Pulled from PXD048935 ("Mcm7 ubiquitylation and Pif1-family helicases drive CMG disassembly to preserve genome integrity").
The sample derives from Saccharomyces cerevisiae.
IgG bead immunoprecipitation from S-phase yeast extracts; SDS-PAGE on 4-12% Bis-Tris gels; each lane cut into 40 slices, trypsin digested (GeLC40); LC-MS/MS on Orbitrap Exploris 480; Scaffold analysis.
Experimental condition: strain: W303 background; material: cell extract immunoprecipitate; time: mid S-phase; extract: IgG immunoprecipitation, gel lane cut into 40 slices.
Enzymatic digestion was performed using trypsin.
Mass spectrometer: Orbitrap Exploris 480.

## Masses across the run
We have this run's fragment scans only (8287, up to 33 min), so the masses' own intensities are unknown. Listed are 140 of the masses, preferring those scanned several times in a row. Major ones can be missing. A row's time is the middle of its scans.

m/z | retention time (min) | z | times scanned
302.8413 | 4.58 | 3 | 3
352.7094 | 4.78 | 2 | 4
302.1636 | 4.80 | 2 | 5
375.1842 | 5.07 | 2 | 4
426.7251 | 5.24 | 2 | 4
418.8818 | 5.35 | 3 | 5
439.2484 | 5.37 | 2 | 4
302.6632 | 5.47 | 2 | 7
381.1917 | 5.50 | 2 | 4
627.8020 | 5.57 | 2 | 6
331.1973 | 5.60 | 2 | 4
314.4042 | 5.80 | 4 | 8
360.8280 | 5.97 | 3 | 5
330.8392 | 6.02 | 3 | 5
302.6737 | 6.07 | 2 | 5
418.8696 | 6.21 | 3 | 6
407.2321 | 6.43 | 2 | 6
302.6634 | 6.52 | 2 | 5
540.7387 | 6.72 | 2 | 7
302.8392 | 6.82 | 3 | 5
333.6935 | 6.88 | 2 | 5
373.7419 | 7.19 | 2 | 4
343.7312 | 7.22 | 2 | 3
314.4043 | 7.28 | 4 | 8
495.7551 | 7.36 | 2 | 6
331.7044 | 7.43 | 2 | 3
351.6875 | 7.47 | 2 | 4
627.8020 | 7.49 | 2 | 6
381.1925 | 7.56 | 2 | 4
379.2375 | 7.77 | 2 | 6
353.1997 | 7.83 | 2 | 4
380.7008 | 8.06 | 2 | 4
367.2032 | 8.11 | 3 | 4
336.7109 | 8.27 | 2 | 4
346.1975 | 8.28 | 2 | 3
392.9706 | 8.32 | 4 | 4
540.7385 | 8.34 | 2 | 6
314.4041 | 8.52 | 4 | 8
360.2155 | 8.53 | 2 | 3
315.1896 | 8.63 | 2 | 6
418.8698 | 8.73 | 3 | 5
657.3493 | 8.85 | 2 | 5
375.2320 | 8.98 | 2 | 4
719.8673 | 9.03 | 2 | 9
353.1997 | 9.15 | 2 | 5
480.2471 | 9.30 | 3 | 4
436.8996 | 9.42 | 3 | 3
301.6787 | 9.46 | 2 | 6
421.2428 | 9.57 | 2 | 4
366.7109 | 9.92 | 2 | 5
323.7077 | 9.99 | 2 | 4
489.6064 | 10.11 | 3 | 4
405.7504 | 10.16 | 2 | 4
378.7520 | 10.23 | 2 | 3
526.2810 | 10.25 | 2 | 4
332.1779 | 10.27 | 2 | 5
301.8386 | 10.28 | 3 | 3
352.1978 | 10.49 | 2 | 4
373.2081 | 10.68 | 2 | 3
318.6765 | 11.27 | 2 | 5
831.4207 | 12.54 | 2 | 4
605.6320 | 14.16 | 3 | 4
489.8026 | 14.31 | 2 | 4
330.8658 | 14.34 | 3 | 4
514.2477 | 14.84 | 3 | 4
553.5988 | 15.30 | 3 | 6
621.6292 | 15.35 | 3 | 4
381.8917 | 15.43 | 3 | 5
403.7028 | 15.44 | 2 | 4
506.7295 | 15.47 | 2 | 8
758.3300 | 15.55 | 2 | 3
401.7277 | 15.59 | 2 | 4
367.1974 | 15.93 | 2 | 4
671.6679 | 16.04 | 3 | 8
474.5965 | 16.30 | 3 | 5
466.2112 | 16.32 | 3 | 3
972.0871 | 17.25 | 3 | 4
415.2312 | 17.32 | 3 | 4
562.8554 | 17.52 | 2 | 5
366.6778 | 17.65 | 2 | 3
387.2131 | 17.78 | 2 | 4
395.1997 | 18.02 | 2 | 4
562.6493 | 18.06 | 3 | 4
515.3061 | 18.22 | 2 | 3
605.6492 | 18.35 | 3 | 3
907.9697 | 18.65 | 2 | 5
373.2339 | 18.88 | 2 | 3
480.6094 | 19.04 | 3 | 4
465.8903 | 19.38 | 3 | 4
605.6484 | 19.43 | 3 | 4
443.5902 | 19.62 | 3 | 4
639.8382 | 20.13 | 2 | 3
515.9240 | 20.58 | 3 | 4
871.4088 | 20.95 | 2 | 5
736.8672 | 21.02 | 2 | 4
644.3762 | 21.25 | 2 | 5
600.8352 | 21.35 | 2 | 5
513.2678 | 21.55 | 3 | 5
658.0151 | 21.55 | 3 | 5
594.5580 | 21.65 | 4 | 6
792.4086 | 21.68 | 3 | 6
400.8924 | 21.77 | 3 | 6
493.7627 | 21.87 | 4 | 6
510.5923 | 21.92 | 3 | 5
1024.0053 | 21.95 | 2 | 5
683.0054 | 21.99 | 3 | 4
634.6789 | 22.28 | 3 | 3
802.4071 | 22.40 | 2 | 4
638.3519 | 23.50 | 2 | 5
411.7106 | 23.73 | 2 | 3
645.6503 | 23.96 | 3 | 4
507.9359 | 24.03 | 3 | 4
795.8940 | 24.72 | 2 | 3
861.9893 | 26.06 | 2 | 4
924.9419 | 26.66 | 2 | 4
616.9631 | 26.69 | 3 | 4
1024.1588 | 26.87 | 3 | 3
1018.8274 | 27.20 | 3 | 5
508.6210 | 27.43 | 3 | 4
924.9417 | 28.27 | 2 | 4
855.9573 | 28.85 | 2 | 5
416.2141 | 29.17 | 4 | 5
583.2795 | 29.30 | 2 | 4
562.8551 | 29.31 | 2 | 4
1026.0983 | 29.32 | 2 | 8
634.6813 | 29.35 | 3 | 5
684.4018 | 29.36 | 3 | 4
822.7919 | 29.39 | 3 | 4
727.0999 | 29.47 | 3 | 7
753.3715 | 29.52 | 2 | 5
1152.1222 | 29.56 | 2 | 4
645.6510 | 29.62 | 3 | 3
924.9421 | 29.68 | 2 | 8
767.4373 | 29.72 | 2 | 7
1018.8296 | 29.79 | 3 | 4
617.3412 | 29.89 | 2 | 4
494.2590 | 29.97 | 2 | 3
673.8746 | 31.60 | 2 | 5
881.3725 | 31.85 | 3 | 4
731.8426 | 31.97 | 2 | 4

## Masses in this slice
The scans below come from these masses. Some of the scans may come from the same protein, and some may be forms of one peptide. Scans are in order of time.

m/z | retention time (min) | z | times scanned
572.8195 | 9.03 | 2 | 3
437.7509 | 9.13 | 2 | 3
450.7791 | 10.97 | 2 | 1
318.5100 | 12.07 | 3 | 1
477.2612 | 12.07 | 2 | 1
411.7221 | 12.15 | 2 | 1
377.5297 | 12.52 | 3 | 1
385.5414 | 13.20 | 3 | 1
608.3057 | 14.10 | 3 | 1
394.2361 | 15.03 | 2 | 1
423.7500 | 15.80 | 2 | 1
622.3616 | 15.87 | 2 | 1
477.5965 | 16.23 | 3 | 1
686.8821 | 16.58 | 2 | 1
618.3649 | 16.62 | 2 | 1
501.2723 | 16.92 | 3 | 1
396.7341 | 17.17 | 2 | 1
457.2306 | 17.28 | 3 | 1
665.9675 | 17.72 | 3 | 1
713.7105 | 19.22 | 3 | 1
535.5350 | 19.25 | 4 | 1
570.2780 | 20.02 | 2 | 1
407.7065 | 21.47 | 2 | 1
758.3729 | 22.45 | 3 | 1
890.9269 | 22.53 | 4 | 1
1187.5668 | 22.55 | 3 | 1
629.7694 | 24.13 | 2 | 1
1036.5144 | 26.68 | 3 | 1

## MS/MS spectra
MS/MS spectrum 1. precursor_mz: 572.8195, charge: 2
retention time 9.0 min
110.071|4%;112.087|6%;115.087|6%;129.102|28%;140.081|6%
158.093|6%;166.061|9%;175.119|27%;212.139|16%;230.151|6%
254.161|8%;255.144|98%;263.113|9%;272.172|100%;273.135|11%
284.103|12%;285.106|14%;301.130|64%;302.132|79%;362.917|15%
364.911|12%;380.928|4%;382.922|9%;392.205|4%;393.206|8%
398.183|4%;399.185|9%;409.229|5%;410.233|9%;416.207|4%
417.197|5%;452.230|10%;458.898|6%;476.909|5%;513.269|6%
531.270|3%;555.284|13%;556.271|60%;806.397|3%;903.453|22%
Peaks accounted for: 175.119 (y1), 806.397 (y7), 903.453 (y8), 452.230 (y8++), 158.093 (y1-NH3), 112.087 (immonium R-NH3)
Candidate: IKPSVSDKDR
How sure: fairly high

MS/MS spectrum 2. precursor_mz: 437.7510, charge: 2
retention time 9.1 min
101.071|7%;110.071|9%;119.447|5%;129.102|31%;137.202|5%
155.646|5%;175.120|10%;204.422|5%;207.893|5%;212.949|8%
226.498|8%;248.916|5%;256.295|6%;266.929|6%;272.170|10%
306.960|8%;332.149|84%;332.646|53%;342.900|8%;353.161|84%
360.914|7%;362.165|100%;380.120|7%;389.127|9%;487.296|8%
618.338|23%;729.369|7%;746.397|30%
Peaks accounted for: 175.120 (y1), 487.296 (y4), 618.338 (y5), 746.397 (y6), 729.369 (y6-NH3), 101.071 (immonium Q)
Candidate: KQMAQIR
How sure: fairly high

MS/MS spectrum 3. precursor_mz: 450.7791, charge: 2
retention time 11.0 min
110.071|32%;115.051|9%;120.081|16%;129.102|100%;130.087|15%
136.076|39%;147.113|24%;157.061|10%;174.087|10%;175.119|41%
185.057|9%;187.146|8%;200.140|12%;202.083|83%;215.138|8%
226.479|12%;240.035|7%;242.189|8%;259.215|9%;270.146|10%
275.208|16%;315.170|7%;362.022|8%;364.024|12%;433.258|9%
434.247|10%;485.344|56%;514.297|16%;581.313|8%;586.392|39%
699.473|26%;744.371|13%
Peaks accounted for: 147.113 (y1), 275.208 (y2), 485.344 (y4), 586.392 (y5), 699.473 (y6), 202.083 (b2), 315.170 (b3), 129.102 (y1-H2O), 130.087 (y1-NH3), 185.057 (b2-NH3), 174.087 (a2), 187.146 (int IT-CO), 215.138 (int IT), 242.189 (int LK)
Candidate: SNITPLKK
How sure: high

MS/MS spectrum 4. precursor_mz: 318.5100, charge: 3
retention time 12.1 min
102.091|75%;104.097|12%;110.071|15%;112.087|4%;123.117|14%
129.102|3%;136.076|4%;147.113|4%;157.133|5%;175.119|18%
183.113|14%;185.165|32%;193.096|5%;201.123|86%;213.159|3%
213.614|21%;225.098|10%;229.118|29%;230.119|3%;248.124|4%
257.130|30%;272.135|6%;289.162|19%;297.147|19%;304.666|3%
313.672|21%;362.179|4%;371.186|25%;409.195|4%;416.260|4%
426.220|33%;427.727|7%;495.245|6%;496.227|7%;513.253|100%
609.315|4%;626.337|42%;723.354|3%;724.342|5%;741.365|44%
Peaks accounted for: 175.119 (y1), 289.162 (y2), 426.220 (y3), 213.614 (y3++), 513.253 (y4), 257.130 (y4++), 626.337 (y5), 313.672 (y5++), 741.365 (y6), 371.186 (y6++), 427.727 (y7++), 213.159 (b2), 272.135 (y2-NH3), 409.195 (y3-NH3), 495.245 (y4-H2O), 496.227 (y4-NH3), 248.124 (y4-H2O++), 609.315 (y5-NH3), 304.666 (y5-H2O++), 723.354 (y6-H2O), 724.342 (y6-NH3), 362.179 (y6-H2O++), 185.165 (a2), 183.113 (int LS-H2O), 201.123 (int LS), 225.098 (int SH), 229.118 (int LD), 110.071 (immonium H), 112.087 (immonium R-NH3)
Candidate: VLDLSHNR
How sure: high

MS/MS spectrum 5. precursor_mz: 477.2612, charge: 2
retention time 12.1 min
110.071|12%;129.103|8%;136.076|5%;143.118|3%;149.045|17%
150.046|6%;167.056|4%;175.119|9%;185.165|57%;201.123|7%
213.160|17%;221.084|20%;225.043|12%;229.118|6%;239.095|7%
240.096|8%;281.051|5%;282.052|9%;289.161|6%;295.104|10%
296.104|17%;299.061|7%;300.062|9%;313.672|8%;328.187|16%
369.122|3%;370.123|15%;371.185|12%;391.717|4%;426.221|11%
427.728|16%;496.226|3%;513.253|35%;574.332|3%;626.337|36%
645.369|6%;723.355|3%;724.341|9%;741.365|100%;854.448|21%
Same neutral mass as scan 4, at another charge and at about the same time. Shared peaks include scan 4's y2, y3, y4, y5, y5++, y6, y6++ and y7++.
Peaks accounted for: 175.119 (y1), 289.161 (y2), 426.221 (y3), 513.253 (y4), 626.337 (y5), 313.672 (y5++), 741.365 (y6), 371.185 (y6++), 854.448 (y7), 427.728 (y7++), 213.160 (b2), 328.187 (b3), 496.226 (y4-NH3), 723.355 (y6-H2O), 724.341 (y6-NH3), 185.165 (a2), 201.123 (int LS), 229.118 (int LD), 110.071 (immonium H)
Candidate: VLDLSHNR
How sure: high

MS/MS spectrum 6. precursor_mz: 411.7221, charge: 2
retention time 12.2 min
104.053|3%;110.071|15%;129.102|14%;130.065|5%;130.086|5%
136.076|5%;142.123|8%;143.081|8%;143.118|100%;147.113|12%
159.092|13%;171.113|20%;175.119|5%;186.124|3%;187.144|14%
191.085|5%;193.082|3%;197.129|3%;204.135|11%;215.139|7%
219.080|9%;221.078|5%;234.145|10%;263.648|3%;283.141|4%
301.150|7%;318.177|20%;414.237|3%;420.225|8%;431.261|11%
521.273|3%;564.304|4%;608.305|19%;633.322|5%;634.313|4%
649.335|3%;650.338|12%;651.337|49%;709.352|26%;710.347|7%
Peaks accounted for: 147.113 (y1), 234.145 (y2), 420.225 (y3), 521.273 (y4), 608.305 (y5), 709.352 (y6), 215.139 (b2), 129.102 (y1-H2O), 130.086 (y1-NH3), 197.129 (b2-H2O), 187.144 (a2), 159.092 (immonium W)
Candidate: ITSTWSK
How sure: high

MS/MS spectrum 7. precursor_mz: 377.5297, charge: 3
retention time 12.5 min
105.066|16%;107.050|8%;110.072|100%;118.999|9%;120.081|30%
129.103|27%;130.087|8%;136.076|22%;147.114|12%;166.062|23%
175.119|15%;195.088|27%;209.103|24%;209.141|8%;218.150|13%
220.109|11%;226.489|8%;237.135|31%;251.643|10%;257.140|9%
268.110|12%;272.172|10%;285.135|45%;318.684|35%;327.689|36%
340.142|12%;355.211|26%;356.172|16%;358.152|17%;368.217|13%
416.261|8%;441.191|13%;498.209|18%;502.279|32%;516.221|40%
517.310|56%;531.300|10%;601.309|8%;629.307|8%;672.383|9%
Peaks accounted for: 147.114 (y1), 218.150 (y2), 355.211 (y3), 502.279 (y4), 251.643 (y4++), 672.383 (y6), 195.088 (b2), 358.152 (b3), 516.221 (b5), 629.307 (b6), 129.103 (y1-H2O), 130.087 (y1-NH3), 340.142 (b3-H2O), 441.191 (b4-H2O), 498.209 (b5-H2O), 601.309 (a6), 209.103 (int HA), 257.140 (int FH-CO), 285.135 (int FH), 356.172 (int FHA), 110.072 (immonium H), 120.081 (immonium F), 136.076 (immonium Y)
Candidate: HGYTGIFHAK
How sure: high

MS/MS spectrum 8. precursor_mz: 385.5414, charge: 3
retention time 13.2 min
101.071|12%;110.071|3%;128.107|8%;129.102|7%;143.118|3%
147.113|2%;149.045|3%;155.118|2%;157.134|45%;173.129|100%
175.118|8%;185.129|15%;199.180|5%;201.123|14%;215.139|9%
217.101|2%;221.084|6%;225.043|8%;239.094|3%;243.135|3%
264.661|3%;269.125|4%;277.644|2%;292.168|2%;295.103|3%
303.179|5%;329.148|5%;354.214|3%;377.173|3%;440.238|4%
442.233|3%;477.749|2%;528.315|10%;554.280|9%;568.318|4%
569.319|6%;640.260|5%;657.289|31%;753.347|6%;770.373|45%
Peaks accounted for: no ion series assigned
Candidate: no reliable match

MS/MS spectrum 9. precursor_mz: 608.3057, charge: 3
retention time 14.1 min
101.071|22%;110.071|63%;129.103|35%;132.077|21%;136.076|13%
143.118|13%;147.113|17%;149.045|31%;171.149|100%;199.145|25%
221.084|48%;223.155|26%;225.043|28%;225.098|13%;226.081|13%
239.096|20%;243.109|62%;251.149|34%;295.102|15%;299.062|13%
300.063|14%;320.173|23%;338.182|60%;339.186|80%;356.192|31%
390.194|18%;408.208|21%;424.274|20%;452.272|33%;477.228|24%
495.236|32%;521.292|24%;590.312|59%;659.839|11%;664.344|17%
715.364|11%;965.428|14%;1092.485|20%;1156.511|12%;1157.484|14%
Peaks accounted for: 147.113 (y1), 664.344 (y6), 390.194 (y7++), 1156.511 (y10), 199.145 (b2), 129.103 (y1-H2O), 171.149 (a2), 101.071 (immonium Q)
Candidate: VVNQLLTEM[Oxidation]DGM[Oxidation]NAKK
How sure: fairly high

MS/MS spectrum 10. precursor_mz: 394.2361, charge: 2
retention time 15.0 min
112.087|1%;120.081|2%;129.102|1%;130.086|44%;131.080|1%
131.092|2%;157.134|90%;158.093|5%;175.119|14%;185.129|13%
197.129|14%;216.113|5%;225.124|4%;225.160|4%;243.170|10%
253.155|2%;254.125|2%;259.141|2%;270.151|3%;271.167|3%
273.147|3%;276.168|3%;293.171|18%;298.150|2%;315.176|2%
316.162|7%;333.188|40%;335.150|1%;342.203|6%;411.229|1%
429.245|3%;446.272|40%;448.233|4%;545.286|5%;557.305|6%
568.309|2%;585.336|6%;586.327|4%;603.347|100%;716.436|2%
Peaks accounted for: no ion series assigned
Candidate: not identified

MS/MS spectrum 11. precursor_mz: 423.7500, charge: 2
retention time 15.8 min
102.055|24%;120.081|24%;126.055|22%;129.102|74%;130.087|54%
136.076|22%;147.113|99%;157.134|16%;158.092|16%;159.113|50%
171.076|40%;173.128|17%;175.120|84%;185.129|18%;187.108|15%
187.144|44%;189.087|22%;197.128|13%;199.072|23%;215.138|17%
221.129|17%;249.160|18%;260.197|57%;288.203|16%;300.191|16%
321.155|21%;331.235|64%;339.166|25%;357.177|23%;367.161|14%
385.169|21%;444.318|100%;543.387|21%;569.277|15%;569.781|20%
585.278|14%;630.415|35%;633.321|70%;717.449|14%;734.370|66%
Peaks accounted for: 147.113 (y1), 260.197 (y2), 331.235 (y3), 444.318 (y4), 543.387 (y5), 630.415 (y6), 717.449 (y7), 129.102 (y1-H2O), 130.087 (y1-NH3), 199.072 (b2-H2O), 385.169 (b4-H2O), 102.055 (a1), 189.087 (a2), 300.191 (int SVL)
Candidate: ESSVLALK
How sure: high

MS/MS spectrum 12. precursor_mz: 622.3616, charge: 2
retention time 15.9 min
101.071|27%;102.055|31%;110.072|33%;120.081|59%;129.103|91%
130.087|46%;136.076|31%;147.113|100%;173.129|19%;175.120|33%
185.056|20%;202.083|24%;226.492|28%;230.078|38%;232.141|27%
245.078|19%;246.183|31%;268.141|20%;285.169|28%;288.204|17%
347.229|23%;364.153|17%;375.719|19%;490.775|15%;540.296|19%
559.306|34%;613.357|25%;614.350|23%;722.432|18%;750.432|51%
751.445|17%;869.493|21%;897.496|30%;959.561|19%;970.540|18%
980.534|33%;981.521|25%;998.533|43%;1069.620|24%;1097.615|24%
Peaks accounted for: 147.113 (y1), 246.183 (y2), 347.229 (y3), 959.561 (y9), 285.169 (b2), 540.296 (b5), 750.432 (b7), 375.719 (b7++), 897.496 (b8), 998.533 (b9), 1097.615 (b10), 129.103 (y1-H2O), 130.087 (y1-NH3), 268.141 (b2-NH3), 980.534 (b9-H2O), 981.521 (b9-NH3), 490.775 (b9-H2O++), 101.071 (a1), 722.432 (a7), 1069.620 (a10), 613.357 (p-H2O++), 120.081 (immonium F)
Candidate: QRPGTPLFTVK
How sure: high

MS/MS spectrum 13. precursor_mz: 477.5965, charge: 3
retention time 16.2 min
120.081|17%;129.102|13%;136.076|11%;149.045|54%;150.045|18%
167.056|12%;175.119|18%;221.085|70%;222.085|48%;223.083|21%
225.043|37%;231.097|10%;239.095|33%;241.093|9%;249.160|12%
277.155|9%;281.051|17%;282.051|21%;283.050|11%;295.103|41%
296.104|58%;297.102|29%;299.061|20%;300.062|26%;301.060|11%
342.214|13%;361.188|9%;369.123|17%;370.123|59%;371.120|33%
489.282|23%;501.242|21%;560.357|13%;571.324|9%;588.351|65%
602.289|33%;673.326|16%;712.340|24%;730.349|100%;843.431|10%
Peaks accounted for: 231.097 (y2), 501.242 (y4), 602.289 (y5), 673.326 (y6), 730.349 (y7), 843.431 (y8), 342.214 (b3), 489.282 (b4), 588.351 (b5), 712.340 (y7-H2O), 571.324 (b5-NH3), 560.357 (a5), 361.188 (int NVF), 120.081 (immonium F)
Candidate: KNVFVIGATNRPD
How sure: high

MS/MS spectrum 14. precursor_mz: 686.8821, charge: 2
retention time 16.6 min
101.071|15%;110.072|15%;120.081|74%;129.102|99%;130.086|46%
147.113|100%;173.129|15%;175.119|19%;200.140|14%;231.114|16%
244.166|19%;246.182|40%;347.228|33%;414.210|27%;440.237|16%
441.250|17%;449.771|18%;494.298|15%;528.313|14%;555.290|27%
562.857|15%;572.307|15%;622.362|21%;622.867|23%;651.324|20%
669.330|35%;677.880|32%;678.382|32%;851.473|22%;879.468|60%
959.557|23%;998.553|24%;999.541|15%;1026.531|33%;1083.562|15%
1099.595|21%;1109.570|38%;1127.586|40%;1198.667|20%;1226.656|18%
Against scan 12, this peptide measures about 129.04 Da heavier. Recurring here: that scan's y1, y2, y3 and y9. Moved by the same mass, divided by the ion's charge: that scan's b2 to 414.210 (b3 here), b5 to 669.330 (b6 here), b7 to 879.468 (b8 here), b7++ to 440.237 (b8++ here), b8 to 1026.531 (b9 here).
Peaks accounted for: 147.113 (y1), 246.182 (y2), 347.228 (y3), 494.298 (y4), 959.557 (y9), 622.362 (y11++), 414.210 (b3), 669.330 (b6), 879.468 (b8), 440.237 (b8++), 1026.531 (b9), 1127.586 (b10), 1226.656 (b11), 129.102 (y1-H2O), 130.086 (y1-NH3), 651.324 (b6-H2O), 1109.570 (b10-H2O), 555.290 (b10-H2O++), 851.473 (a8), 1099.595 (a10), 677.880 (p-H2O++), 101.071 (immonium Q), 120.081 (immonium F), 622.867 (y11++ M+1), 678.382 (p-H2O++ M+1)
Candidate: EQRPGTPLFTVK
How sure: high

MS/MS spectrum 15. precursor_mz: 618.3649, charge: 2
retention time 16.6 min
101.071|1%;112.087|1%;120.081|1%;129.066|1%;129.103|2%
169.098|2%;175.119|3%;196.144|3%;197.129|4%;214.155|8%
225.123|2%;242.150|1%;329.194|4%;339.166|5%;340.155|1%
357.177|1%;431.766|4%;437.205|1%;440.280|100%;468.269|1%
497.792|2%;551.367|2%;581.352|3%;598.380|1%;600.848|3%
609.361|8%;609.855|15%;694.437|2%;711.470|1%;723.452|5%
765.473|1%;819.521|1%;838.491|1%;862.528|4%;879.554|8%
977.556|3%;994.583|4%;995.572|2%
Peaks accounted for: 175.119 (y1), 329.194 (y3), 598.380 (y5), 711.470 (y6), 879.554 (y8), 440.280 (y8++), 994.583 (y9), 497.792 (y9++), 242.150 (b2), 357.177 (b3), 468.269 (y4-NH3), 581.352 (y5-NH3), 694.437 (y6-NH3), 765.473 (y7-NH3), 862.528 (y8-NH3), 431.766 (y8-NH3++), 977.556 (y9-NH3), 225.123 (b2-NH3), 339.166 (b3-H2O), 340.155 (b3-NH3), 437.205 (b4-NH3), 101.071 (a1), 214.155 (a2), 609.361 (p-H2O++), 609.855 (p-NH3++), 169.098 (int PA), 551.367 (int PAILR), 112.087 (immonium R-NH3)
Candidate: QIDPAILRPGR
How sure: high

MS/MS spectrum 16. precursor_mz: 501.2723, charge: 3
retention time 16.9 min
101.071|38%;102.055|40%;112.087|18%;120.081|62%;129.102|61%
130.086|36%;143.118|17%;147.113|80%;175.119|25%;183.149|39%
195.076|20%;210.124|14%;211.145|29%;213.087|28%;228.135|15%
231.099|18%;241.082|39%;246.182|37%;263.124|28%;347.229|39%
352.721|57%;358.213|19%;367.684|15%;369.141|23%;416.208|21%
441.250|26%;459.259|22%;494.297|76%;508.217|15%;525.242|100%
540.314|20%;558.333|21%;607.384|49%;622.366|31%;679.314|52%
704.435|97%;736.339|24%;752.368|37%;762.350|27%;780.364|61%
Relative to scan 14, the neutral mass is about 129.05 Da heavier. Recurring here: scan 14's y1, y2, y3, y4 and y11++.
Peaks accounted for: 147.113 (y1), 246.182 (y2), 347.229 (y3), 494.297 (y4), 607.384 (y5), 704.435 (y6), 352.721 (y6++), 558.333 (y10++), 622.366 (y11++), 129.102 (y1-H2O), 130.086 (y1-NH3), 241.082 (b2-H2O), 369.141 (b3-H2O), 525.242 (b4-H2O), 263.124 (b4-H2O++), 679.314 (b6-H2O), 780.364 (b7-H2O), 102.055 (a1), 231.099 (a2), 183.149 (int PL-CO), 211.145 (int PL), 358.213 (int PLF), 459.259 (int TPLF), 101.071 (immonium Q), 112.087 (immonium R-NH3), 120.081 (immonium F)
Candidate: EEQRPGTPLFTVK
How sure: high

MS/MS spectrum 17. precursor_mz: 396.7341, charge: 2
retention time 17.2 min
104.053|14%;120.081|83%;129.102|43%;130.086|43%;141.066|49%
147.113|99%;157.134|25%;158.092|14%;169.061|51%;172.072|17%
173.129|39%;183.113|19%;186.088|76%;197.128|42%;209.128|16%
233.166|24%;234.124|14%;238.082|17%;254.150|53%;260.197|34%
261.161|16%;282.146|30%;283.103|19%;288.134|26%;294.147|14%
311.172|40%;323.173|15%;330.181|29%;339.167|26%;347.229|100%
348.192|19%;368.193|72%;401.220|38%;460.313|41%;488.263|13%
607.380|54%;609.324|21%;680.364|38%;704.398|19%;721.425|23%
Peaks accounted for: 147.113 (y1), 260.197 (y2), 347.229 (y3), 460.313 (y4), 607.380 (y5), 721.425 (y6), 186.088 (b2), 129.102 (y1-H2O), 130.086 (y1-NH3), 704.398 (y6-NH3), 169.061 (b2-NH3), 158.092 (a2), 233.166 (int FI-CO), 261.161 (int FI), 330.181 (int FIS-H2O), 348.192 (int FIS), 120.081 (immonium F)
Candidate: ANFISIK
How sure: high

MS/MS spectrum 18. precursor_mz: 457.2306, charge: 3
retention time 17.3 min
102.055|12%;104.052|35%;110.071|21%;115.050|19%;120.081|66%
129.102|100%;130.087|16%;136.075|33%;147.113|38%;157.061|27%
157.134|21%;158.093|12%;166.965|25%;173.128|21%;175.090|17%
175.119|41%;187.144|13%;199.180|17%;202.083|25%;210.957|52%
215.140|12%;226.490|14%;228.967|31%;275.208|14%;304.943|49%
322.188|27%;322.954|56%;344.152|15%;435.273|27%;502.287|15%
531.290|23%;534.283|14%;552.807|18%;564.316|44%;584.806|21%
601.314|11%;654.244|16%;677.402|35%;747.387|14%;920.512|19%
Peaks accounted for: 175.119 (y1), 322.188 (y2), 435.273 (y3), 564.316 (y4), 677.402 (y5), 534.283 (y8++), 584.806 (y9++), 202.083 (b2), 158.093 (y1-NH3), 502.287 (y8-CH4SO++), 552.807 (y9-CH4SO++), 102.055 (immonium E), 104.052 (immonium M), 120.081 (immonium F)
Candidate: SNTM[Oxidation]DKLELFR
How sure: high

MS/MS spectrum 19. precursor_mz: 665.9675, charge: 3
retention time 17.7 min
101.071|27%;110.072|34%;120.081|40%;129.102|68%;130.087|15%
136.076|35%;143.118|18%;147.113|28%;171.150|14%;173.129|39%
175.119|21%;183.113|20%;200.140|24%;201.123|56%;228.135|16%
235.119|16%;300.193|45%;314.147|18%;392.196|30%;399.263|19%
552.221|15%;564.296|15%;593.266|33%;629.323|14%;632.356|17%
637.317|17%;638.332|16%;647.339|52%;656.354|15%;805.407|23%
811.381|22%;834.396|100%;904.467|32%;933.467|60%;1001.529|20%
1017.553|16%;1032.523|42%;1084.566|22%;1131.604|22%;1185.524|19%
Peaks accounted for: 147.113 (y1), 1185.524 (y9), 593.266 (y9++), 811.381 (b7), 129.102 (y1-H2O), 130.087 (y1-NH3), 101.071 (immonium Q), 110.072 (immonium H), 136.076 (immonium Y)
Candidate: HGMKEEVPGWQEYYDK
How sure: low

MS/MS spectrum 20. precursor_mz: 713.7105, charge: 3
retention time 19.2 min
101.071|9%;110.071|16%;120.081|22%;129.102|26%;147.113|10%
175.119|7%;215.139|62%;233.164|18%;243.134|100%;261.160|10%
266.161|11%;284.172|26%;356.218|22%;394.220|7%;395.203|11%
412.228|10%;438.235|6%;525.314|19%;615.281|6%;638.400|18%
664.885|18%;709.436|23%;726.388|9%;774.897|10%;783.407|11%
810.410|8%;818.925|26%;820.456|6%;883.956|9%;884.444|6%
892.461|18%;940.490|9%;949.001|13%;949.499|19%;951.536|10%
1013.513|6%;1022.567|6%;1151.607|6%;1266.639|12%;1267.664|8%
Peaks accounted for: 147.113 (y1), 284.172 (y2), 412.228 (y3), 525.314 (y4), 638.400 (y5), 709.436 (y6), 951.536 (y8), 1022.567 (y9), 1151.607 (y10), 1266.639 (y11), 726.388 (y13++), 783.407 (y14++), 818.925 (y15++), 892.461 (y16++), 949.001 (y17++), 1013.513 (y18++), 243.134 (b2), 356.218 (b3), 129.102 (y1-H2O), 266.161 (y2-H2O), 394.220 (y3-H2O), 395.203 (y3-NH3), 774.897 (y14-NH3++), 810.410 (y15-NH3++), 883.956 (y16-NH3++), 940.490 (y17-NH3++), 215.139 (a2), 233.164 (int LF-CO), 261.160 (int LF), 101.071 (immonium Q), 110.071 (immonium H), 120.081 (immonium F), 949.499 (y17++ M+1)
Candidate: IELFANGKDEANQALLQHK
How sure: high

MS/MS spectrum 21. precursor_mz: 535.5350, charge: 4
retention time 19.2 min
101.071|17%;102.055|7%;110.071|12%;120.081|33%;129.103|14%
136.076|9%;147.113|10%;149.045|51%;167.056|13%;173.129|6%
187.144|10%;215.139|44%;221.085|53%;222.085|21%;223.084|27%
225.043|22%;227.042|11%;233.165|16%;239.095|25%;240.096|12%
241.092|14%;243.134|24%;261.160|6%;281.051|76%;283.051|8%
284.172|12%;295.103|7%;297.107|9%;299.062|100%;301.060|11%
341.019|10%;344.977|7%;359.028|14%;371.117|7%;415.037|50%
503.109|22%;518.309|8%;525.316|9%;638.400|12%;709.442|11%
Same neutral mass as scan 20, at another charge and at about the same time. The peaks in common include that scan's b2, y1, y2, y4, y5 and y6.
Peaks accounted for: 147.113 (y1), 284.172 (y2), 525.316 (y4), 638.400 (y5), 709.442 (y6), 243.134 (b2), 129.103 (y1-H2O), 215.139 (a2), 101.071 (immonium Q), 102.055 (immonium E), 110.071 (immonium H), 120.081 (immonium F)
Candidate: IELFANGKDEANQALLQHK
How sure: fairly high

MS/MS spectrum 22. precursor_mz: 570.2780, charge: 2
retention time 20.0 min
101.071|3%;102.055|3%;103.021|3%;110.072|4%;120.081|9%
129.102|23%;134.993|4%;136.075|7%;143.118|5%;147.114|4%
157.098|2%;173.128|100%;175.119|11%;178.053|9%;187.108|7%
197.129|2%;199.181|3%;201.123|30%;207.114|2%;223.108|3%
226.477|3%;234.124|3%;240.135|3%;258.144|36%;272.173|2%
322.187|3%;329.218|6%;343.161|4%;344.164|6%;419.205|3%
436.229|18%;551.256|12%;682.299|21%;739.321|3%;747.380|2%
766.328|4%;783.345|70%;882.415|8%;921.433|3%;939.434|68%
Peaks accounted for: 175.119 (y1), 322.187 (y2), 436.229 (y3), 551.256 (y4), 682.299 (y5), 783.345 (y6), 882.415 (y7), 939.434 (y8), 201.123 (b2), 258.144 (b3), 419.205 (y3-NH3), 240.135 (b3-H2O), 173.128 (a2), 129.102 (int GV-CO), 157.098 (int GV), 120.081 (immonium F)
Candidate: SLGVTMDNFR
How sure: high

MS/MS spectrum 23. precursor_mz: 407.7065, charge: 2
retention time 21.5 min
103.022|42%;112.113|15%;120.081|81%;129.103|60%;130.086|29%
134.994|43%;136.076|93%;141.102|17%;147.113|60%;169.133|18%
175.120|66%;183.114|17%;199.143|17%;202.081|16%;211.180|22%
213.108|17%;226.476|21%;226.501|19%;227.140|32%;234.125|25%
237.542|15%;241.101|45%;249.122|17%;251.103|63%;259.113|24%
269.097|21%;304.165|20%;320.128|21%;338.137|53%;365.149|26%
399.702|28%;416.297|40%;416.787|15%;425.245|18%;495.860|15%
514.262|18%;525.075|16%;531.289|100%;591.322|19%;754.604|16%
Peaks accounted for: no ion series assigned
Candidate: unidentified

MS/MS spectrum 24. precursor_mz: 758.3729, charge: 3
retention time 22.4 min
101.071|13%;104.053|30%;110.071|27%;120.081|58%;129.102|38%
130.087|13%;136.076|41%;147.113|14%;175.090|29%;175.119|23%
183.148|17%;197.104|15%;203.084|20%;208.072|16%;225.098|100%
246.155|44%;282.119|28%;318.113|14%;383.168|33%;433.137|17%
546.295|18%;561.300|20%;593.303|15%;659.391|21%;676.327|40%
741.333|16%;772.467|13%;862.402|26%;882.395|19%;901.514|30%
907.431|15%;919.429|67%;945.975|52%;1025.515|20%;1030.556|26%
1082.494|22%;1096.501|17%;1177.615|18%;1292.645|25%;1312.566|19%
Peaks accounted for: 147.113 (y1), 546.295 (y4), 659.391 (y5), 772.467 (y6), 901.514 (y7), 1030.556 (y8), 1177.615 (y9), 1292.645 (y10), 945.975 (y16++), 225.098 (b2), 282.119 (b3), 383.168 (b4), 593.303 (b6), 882.395 (b9), 1096.501 (b11), 129.102 (y1-H2O), 130.087 (y1-NH3), 197.104 (a2), 110.071 (immonium H), 120.081 (immonium F)
Candidate: SHGTPLSSDVDFEEIIRNEK
How sure: high

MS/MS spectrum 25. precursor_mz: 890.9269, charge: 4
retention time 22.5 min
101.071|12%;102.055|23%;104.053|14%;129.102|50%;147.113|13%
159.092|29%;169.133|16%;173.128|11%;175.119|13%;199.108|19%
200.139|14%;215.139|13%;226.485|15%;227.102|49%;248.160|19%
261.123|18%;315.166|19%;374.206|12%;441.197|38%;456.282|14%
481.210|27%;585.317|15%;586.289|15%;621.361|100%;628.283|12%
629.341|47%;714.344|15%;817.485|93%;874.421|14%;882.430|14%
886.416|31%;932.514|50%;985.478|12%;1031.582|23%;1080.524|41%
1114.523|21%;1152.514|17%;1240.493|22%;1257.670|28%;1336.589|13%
Peaks accounted for: 147.113 (y1), 248.160 (y2), 621.361 (y5), 817.485 (y7), 932.514 (y8), 1031.582 (y9), 1257.670 (y11), 629.341 (y11++), 456.282 (b4), 585.317 (b5), 886.416 (b8), 985.478 (b9), 1114.523 (b10), 1152.514 (b21++), 129.102 (y1-H2O), 102.055 (a1), 199.108 (int EP-CO), 200.139 (int AK), 215.139 (int IT), 227.102 (int EP), 261.123 (int PY), 374.206 (int PYI), 441.197 (int PEVD), 101.071 (immonium Q), 104.053 (immonium M)
Candidate: EVKVEGEDVEMTDEGAKAEQEPEVDPVPYITK
How sure: fairly high

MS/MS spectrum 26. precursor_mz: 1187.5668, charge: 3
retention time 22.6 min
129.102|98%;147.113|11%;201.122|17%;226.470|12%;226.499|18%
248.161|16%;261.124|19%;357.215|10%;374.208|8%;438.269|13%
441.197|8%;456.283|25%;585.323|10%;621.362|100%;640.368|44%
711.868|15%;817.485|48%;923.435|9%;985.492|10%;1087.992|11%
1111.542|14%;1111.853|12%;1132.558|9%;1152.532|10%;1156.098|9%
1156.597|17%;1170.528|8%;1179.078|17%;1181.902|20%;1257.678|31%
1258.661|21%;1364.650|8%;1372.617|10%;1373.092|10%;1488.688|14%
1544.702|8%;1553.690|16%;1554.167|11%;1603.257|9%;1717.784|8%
Same neutral mass as scan 25, in a different charge state and at about the same time. Recurring here: scan 25's b5, b9, b21++, y1, y2, y5, y7 and y11.
Peaks accounted for: 147.113 (y1), 248.161 (y2), 621.362 (y5), 817.485 (y7), 1257.678 (y11), 1488.688 (y27++), 357.215 (b3), 456.283 (b4), 585.323 (b5), 985.492 (b9), 1087.992 (b20++), 1152.532 (b21++), 1372.617 (b25++), 129.102 (y1-H2O), 1544.702 (y28-NH3++), 438.269 (b4-H2O), 201.122 (a2), 1181.902 (p-NH3+++), 261.124 (int PY), 374.208 (int PYI), 441.197 (int PEVD)
Candidate: EVKVEGEDVEMTDEGAKAEQEPEVDPVPYITK
How sure: fairly high

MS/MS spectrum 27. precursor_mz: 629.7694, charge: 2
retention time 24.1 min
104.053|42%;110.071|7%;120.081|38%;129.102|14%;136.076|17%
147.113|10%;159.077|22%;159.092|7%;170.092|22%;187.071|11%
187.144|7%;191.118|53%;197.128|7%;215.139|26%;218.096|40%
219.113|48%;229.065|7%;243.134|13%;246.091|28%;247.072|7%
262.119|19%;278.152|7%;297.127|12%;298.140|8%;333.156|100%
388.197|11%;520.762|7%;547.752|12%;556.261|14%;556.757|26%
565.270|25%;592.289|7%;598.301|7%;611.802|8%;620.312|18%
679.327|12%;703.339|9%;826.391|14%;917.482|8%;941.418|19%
Peaks accounted for: 147.113 (y1), 278.152 (y2), 592.289 (y5), 679.327 (y6), 826.391 (y7), 941.418 (y8), 187.071 (b2), 129.102 (y1-H2O), 159.077 (a2), 104.053 (immonium M), 120.081 (immonium F), 159.092 (immonium W)
Candidate: DAMDFSGAWMK
How sure: fairly high

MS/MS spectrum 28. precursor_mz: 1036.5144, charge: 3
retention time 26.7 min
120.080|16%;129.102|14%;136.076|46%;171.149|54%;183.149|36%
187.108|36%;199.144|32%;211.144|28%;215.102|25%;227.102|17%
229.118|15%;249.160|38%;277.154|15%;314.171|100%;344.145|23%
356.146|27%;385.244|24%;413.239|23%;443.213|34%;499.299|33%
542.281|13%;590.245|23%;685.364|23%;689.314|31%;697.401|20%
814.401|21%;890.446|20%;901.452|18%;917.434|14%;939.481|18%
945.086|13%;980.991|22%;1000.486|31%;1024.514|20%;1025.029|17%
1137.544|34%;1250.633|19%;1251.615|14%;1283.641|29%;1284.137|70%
Peaks accounted for: 499.299 (y4), 685.364 (y6), 814.401 (y7), 1000.486 (y8), 1137.544 (y9), 1250.633 (y10), 939.481 (y16++), 1283.641 (y22++), 199.144 (b2), 314.171 (b3), 413.239 (b4), 542.281 (b5), 171.149 (a2), 385.244 (a4), 183.149 (int PI-CO), 187.108 (int VD-CO), 211.144 (int PI), 215.102 (int VD), 227.102 (int EP), 229.118 (int VE), 344.145 (int DVE), 356.146 (int EPE), 443.213 (int VDVE), 590.245 (int PEEYA), 689.314 (int PEEYAV), 136.076 (immonium Y), 1284.137 (y22++ M+1)
Candidate: VVDVEPEEYAVVAQDTIIHWEGEPINR
How sure: fairly high

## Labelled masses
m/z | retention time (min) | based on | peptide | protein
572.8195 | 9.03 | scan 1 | IKPSVSDKDR | RIX7
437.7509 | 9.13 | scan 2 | KQMAQIR | CDC48
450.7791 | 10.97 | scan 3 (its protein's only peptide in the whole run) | SNITPLKK | SBE2 (rests on one peptide)
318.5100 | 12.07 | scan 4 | VLDLSHNR | CCR4
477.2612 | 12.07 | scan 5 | VLDLSHNR | CCR4
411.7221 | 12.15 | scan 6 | ITSTWSK | RIX7
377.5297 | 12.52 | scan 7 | HGYTGIFHAK | CCR4
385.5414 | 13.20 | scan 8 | not assigned | -
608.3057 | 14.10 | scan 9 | VVNQLLTEM[Oxidation]DGM[Oxidation]NAKK | CDC48
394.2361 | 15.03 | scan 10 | not assigned | -
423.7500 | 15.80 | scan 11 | ESSVLALK | RIX7
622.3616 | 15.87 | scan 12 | QRPGTPLFTVK | EFT1
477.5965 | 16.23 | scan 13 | KNVFVIGATNRPD | CDC48
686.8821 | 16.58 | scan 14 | EQRPGTPLFTVK | EFT1
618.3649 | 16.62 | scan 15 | QIDPAILRPGR | CDC48
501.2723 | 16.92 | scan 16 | EEQRPGTPLFTVK | EFT1
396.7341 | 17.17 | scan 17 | ANFISIK | RIX7
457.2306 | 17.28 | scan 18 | SNTM[Oxidation]DKLELFR | CDC48
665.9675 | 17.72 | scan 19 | HGMKEEVPGWQEYYDK (uncertain) | EFT1, if the peptide is right
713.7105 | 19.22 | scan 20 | IELFANGKDEANQALLQHK | CCR4
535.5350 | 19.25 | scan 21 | IELFANGKDEANQALLQHK | CCR4
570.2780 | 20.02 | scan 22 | SLGVTMDNFR | CDC48
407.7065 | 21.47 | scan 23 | not assigned | -
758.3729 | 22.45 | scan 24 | SHGTPLSSDVDFEEIIRNEK | RIX7
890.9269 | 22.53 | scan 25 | EVKVEGEDVEMTDEGAKAEQEPEVDPVPYITK | CDC48
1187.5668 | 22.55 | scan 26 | EVKVEGEDVEMTDEGAKAEQEPEVDPVPYITK | CDC48
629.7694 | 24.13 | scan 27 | DAMDFSGAWMK | CCR4
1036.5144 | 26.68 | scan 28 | VVDVEPEEYAVVAQDTIIHWEGEPINR | CDC48

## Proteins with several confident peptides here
- Scans 1, 6, 11, 17 and 24: 5 peptides of Ribosome biogenesis ATPase RIX7 (RIX7, Q07844). These scans cover residues 149-155, 593-599, 716-735, 750-757 and 804-813 of its 837 residues.
- Scans 2, 9, 13, 15, 18, 22, 25, 26 and 28: 8 peptides of Cell division control protein 48 (CDC48, P25694). These scans cover residues 53-63, 175-201, 221-227, 454-463, 610-648 and 724-755 of its 835 residues.
- Scans 4, 5, 7, 20, 21 and 27: 4 peptides of CCR4-Not complex 3'-5'-exoribonuclease subunit Ccr4 (CCR4, P31384). These scans cover residues 288-306, 384-391, 573-582 and 614-624 of its 837 residues.
- Scans 12, 14 and 16: 3 peptides of Elongation factor 2 (EFT1, P32324). These scans cover residues 757-769 of its 842 residues. Scan 19 may belong here too.